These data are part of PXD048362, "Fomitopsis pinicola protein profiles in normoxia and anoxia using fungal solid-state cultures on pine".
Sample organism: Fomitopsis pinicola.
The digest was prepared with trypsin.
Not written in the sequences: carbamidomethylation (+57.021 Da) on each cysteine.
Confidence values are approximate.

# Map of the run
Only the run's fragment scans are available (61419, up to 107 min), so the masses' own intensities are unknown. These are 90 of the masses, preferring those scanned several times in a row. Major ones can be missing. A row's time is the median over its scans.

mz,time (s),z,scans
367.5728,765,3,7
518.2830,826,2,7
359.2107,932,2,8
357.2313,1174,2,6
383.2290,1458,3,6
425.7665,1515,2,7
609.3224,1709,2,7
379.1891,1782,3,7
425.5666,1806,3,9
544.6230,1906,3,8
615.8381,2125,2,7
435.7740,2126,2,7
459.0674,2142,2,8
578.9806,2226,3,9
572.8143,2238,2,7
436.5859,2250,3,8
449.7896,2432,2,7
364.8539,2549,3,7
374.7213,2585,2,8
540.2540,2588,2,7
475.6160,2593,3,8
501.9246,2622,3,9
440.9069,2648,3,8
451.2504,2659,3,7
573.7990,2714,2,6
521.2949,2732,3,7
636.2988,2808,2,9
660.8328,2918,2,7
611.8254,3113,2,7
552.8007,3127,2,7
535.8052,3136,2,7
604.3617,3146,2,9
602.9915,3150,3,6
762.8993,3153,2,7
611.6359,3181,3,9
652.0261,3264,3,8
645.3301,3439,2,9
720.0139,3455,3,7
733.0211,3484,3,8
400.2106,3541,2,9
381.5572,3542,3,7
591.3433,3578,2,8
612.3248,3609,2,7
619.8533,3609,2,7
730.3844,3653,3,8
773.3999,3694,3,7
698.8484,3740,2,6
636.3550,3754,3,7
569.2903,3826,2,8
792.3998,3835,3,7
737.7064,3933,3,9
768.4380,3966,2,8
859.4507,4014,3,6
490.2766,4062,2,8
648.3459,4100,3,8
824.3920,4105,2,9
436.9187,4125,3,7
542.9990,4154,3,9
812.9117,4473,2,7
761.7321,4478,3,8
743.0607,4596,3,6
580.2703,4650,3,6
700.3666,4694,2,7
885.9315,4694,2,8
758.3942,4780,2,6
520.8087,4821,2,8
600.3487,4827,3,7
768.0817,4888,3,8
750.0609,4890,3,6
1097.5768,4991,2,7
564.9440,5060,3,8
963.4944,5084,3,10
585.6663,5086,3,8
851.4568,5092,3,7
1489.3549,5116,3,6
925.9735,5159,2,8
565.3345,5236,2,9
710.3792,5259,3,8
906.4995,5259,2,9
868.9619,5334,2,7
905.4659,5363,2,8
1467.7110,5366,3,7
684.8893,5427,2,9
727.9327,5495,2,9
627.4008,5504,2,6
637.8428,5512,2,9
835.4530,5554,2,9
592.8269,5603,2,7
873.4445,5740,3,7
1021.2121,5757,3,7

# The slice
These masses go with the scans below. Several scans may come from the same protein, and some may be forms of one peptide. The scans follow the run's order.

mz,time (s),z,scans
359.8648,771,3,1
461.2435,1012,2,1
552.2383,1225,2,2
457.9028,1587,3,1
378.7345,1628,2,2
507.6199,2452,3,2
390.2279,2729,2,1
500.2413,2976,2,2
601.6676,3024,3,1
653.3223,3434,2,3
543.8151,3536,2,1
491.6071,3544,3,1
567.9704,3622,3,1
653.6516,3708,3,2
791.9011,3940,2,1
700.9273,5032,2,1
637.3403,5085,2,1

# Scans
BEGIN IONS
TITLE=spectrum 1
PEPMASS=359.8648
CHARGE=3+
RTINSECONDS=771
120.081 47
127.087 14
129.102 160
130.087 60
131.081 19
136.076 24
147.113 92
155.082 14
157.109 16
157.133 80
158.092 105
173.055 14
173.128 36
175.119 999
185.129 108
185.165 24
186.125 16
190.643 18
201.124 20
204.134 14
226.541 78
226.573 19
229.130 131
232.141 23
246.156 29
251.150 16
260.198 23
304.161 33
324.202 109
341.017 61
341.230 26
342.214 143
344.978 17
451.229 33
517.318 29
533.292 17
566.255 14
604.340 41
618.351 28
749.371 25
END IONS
ID: RKLNDFER - 0.70
Annotation:
- 120.081: imm F
- 157.109: y1-H2O
- 158.092: y1-NH3
- 175.119: y1
- 190.643: b3-H2O^2+
- 304.161: y2
- 451.229: y3
- 566.255: y4

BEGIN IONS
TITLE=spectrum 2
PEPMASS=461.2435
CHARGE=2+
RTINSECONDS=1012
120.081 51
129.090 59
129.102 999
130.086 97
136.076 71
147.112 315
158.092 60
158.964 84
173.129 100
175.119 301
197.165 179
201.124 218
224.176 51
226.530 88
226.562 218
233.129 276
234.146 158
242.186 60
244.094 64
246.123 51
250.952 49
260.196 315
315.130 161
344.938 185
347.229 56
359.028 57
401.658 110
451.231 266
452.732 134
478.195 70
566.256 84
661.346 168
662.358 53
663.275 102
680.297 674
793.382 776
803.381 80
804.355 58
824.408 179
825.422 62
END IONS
ID: KLNDFER - 0.99
Annotation:
- 120.081: imm F
- 158.092: y1-NH3
- 175.119: y1
- 224.176: b2-H2O
- 242.186: b2
- 451.231: y3
- 452.732: prec-NH3^2+
- 566.256: y4
- 663.275: y5-NH3
- 680.297: y5
- 793.382: y6

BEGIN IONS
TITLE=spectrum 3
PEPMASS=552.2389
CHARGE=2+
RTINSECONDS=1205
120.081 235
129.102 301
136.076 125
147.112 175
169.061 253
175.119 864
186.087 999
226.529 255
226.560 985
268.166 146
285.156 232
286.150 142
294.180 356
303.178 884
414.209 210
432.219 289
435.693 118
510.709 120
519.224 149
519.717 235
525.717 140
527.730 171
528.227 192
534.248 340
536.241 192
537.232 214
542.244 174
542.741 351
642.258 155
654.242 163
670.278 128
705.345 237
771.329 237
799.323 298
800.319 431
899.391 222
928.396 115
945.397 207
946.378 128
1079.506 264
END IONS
ID: no peptide assigned

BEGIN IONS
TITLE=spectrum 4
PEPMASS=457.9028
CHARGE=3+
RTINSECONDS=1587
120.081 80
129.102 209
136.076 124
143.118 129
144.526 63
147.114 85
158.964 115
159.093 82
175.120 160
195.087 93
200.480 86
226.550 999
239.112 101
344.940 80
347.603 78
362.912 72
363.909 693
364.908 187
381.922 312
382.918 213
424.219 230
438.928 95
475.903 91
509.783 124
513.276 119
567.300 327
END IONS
ID: unidentified

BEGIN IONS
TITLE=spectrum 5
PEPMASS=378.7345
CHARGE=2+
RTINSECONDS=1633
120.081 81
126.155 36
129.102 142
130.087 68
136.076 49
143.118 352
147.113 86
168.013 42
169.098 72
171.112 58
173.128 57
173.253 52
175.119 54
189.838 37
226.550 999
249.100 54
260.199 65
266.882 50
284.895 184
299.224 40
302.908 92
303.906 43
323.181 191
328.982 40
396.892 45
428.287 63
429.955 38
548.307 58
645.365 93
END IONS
ID: GLSAPAIK - 0.95
Annotation:
- 129.102: y1-H2O
- 130.087: y1-NH3
- 143.118: a2
- 147.113: y1
- 171.112: b2
- 260.199: y2
- 428.287: y4

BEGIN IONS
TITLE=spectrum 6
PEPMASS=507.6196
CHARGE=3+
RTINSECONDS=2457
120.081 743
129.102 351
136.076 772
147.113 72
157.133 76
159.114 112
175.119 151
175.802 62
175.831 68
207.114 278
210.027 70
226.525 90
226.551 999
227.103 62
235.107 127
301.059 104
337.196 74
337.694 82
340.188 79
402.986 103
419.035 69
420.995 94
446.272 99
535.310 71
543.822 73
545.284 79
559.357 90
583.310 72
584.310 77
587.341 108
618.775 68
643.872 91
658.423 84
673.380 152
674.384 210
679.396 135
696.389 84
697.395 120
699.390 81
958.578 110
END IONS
ID: YALSQGDKVIATVR - 0.99
Annotation:
- 136.076: imm Y
- 175.119: y1
- 207.114: a2
- 235.107: b2
- 446.272: y4
- 535.310: y10-NH3^2+
- 543.822: y10^2+
- 559.357: y5
- 587.341: y11^2+
- 643.872: y12^2+
- 658.423: y6
- 679.396: y13^2+
- 958.578: y9

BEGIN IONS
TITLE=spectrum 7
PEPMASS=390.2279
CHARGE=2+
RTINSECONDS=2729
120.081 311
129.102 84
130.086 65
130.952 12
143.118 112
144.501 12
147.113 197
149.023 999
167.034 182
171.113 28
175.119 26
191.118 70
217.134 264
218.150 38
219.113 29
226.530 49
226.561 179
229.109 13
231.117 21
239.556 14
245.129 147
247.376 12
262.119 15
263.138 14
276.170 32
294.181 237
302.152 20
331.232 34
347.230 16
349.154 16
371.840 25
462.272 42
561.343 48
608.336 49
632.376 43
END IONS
ID: FAVMLAK - 0.99
Annotation:
- 120.081: imm F
- 129.102: y1-H2O
- 130.086: y1-NH3
- 147.113: y1
- 191.118: a2
- 218.150: y2
- 219.113: b2
- 302.152: int AVM
- 331.232: y3
- 462.272: y4
- 561.343: y5
- 632.376: y6

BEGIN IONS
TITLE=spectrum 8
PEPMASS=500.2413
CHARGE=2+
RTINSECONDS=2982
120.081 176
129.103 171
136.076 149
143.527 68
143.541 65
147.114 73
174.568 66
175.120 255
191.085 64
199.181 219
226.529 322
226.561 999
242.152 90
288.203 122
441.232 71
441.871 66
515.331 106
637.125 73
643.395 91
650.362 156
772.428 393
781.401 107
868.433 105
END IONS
ID: unidentified

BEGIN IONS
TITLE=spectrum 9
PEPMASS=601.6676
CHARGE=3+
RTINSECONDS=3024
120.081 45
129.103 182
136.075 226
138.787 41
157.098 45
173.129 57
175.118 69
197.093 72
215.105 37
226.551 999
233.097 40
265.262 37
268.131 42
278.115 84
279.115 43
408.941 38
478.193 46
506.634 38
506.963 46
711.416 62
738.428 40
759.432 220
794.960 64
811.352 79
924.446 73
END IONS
ID: unassigned

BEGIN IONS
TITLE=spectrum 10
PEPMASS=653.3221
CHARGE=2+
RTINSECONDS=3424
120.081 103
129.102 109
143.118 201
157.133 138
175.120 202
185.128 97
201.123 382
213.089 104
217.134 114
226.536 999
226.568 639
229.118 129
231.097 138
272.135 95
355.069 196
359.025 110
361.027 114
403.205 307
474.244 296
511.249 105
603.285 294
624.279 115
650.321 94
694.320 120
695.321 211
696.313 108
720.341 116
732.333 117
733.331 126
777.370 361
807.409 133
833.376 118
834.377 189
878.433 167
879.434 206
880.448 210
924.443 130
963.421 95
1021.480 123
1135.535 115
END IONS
ID: GLGGPFGCLNSAR - 0.99
Annotation:
- 120.081: imm F
- 143.118: a2
- 175.120: y1
- 511.249: y9^2+
- 720.341: y6
- 777.370: y7
- 924.443: y8
- 1021.480: y9
- 1135.535: y11

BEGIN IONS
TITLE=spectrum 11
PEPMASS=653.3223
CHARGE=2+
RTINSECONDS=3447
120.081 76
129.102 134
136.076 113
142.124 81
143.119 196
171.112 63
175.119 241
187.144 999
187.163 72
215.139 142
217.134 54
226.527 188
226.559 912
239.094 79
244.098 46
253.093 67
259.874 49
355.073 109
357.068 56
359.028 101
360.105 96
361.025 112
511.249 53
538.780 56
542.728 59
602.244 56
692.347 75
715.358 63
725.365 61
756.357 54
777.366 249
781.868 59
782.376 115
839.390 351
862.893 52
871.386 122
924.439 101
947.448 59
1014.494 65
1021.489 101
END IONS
Same precursor as scan 10 and at about the same time. The peaks in common include that scan's y1, y7, y8, y9 and y9^2+.
ID: GLGGPFGCLNSAR - 0.90
Annotation:
- 120.081: imm F
- 143.119: a2
- 171.112: b2
- 175.119: y1
- 511.249: y9^2+
- 777.366: y7
- 924.439: y8
- 1021.489: y9

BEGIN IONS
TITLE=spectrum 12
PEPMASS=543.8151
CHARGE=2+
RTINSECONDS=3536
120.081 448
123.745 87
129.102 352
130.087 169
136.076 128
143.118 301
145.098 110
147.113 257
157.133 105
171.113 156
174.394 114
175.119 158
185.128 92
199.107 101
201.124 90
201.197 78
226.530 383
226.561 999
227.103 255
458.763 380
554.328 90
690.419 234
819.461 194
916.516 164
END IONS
ID: VAPEMISLVK - 0.90
Annotation:
- 129.102: y1-H2O
- 130.087: y1-NH3
- 143.118: a2
- 147.113: y1
- 171.113: b2
- 458.763: y8^2+
- 690.419: y6
- 819.461: y7
- 916.516: y8

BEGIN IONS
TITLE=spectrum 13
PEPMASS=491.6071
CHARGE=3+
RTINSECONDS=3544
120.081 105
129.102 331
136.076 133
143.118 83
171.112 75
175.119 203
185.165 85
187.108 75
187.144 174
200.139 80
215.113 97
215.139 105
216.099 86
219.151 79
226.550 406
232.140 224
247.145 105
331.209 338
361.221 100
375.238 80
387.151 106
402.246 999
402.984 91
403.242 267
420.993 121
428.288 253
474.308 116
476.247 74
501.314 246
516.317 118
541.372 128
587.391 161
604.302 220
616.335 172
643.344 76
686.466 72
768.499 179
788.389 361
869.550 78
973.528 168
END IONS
ID: AKDITNLLQDVSR - 0.90
Annotation:
- 175.119: y1
- 200.139: b2
- 361.221: y3
- 476.247: y4
- 604.302: y5
- 643.344: b6
Likely co-fragmented peptide: VKFVIVGDDVAVGR, 3+, precursor 491.95. Ions: y2 232.140, y3 331.209, b3 375.238, y4 402.246, b4 474.308, y5 501.314, b5 587.391, y8 788.389

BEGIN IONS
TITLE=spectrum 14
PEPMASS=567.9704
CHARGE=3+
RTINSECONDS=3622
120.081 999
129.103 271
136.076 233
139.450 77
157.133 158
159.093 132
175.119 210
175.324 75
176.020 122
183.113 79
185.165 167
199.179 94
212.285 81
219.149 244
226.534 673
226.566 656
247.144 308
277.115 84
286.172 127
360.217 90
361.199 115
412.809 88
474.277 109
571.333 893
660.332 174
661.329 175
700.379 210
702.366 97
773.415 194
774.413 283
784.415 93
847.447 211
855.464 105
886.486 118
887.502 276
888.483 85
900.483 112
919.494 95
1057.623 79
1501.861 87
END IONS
ID: VLKENAEAFEPIWR - 0.99
Annotation:
- 120.081: imm F
- 159.093: imm W
- 175.119: y1
- 185.165: a2
- 286.172: y4^2+
- 361.199: y2
- 571.333: y4
- 700.379: y5
- 784.415: b7
- 847.447: y6
- 855.464: b8

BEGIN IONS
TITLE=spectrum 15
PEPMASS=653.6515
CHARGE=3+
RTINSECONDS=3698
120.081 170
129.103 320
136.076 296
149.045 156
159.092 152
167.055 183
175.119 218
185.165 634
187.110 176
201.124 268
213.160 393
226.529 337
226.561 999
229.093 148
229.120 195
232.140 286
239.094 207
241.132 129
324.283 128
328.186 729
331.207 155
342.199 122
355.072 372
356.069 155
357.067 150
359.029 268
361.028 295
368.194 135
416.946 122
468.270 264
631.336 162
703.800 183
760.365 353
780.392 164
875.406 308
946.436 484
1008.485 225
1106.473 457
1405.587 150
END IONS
ID: VLDILGGNACADEYHVGR - 0.99
Annotation:
- 136.076: imm Y
- 175.119: y1
- 185.165: a2
- 201.124: int LD-CO
- 213.160: b2
- 229.093: int GGN
- 229.120: int LD
- 232.140: y2
- 328.186: b3
- 331.207: y3
- 468.270: y4
- 631.336: y5
- 760.365: y6
- 875.406: y7
- 946.436: y8
- 1106.473: y9
- 1405.587: y13

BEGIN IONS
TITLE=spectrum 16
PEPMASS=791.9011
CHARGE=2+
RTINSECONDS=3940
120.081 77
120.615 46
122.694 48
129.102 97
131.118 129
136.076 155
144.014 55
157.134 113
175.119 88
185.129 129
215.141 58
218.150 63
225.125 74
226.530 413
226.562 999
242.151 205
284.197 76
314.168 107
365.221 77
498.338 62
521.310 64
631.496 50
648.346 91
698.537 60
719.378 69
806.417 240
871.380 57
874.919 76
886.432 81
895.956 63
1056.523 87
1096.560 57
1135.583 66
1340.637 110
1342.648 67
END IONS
ID: not identified

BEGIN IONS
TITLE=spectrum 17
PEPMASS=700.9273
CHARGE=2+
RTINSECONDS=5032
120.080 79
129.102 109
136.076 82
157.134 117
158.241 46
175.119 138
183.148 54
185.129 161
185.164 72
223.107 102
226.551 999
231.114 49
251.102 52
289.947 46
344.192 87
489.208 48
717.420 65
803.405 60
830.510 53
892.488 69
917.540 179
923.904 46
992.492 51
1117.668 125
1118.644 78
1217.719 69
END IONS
ID: AIVSLSLTNTLLR - 0.99
Annotation:
- 157.134: a2
- 175.119: y1
- 185.129: b2
- 717.420: y6
- 830.510: y7
- 917.540: y8
- 1117.668: y10

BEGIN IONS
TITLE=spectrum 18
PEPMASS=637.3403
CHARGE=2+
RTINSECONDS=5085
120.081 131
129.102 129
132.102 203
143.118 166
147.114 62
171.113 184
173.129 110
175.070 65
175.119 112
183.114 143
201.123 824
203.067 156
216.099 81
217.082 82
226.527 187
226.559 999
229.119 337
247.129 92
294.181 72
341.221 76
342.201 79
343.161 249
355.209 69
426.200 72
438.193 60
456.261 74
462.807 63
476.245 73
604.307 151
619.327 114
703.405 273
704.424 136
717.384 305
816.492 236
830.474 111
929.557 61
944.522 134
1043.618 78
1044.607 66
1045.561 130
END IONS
Compared with scan 13, this peptide measures about 199.13 Da lighter. Recurring here: scan 13's y1, y4 and y5.
ID: DITNLLQDVSR - 0.99
Annotation:
- 175.119: y1
- 201.123: a2
- 229.119: b2
- 341.221: int NLL
- 343.161: int QDV
- 426.200: b4-H2O
- 476.245: y4
- 604.307: y5
- 717.384: y6
- 830.474: y7
- 944.522: y8
- 1045.561: y9

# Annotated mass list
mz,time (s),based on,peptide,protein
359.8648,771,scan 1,RKLNDFER (uncertain),"Uncharacterized protein (S8G6N1), if the peptide is right"
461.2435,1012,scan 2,KLNDFER,Uncharacterized protein (S8G6N1)
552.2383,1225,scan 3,unknown,-
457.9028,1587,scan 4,unknown,-
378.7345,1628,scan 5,GLSAPAIK,glutaryl-CoA dehydrogenase (ETF) (S8F4J9)
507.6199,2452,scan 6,YALSQGDKVIATVR,NAD(P)-binding protein (A0A165LQM5)
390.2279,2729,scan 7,FAVMLAK,Uncharacterized protein (S8G6N1)
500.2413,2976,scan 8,unknown,-
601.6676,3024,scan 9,unknown,-
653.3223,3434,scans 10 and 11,GLGGPFGCLNSAR,glutaryl-CoA dehydrogenase (ETF) (S8F4J9)
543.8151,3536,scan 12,VAPEMISLVK,glutaryl-CoA dehydrogenase (ETF) (S8F4J9)
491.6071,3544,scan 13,AKDITNLLQDVSR,ENTH domain-containing protein (S8F3H8)
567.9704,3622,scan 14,VLKENAEAFEPIWR,NAD(P)-binding protein (A0A165LQM5)
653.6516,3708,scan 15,VLDILGGNACADEYHVGR,glutaryl-CoA dehydrogenase (ETF) (S8F4J9)
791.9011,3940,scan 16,unknown,-
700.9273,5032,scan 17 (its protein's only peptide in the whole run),AIVSLSLTNTLLR,F-box domain-containing protein (S8DT08) (rests on one peptide)
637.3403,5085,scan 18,DITNLLQDVSR,ENTH domain-containing protein (S8F3H8)

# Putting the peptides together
- Scans 2 and 7: 2 peptides of Uncharacterized protein (FOMPIDRAFT_1139037, S8G6N1, Fomitopsis schrenkii). These scans cover residues 109-122 of its 138 residues. Scan 1 may belong here too.
- Scans 5, 10, 11, 12 and 15: 4 peptides of glutaryl-CoA dehydrogenase (ETF) (FOMPIDRAFT_99347, S8F4J9, Fomitopsis schrenkii). These scans cover residues 229-236, 267-279, 347-356 and 370-387 of its 421 residues.
- Scans 6 and 14: 2 peptides of NAD(P)-binding protein (DAEQUDRAFT_717599, A0A165LQM5, Daedalea quercina). These scans cover residues 25-38 and 279-292 of its 307 residues.
- Scans 13 and 18: 2 peptides of ENTH domain-containing protein (FOMPIDRAFT_1130602, S8F3H8, Fomitopsis schrenkii). These scans cover residues 132-144 of its 511 residues.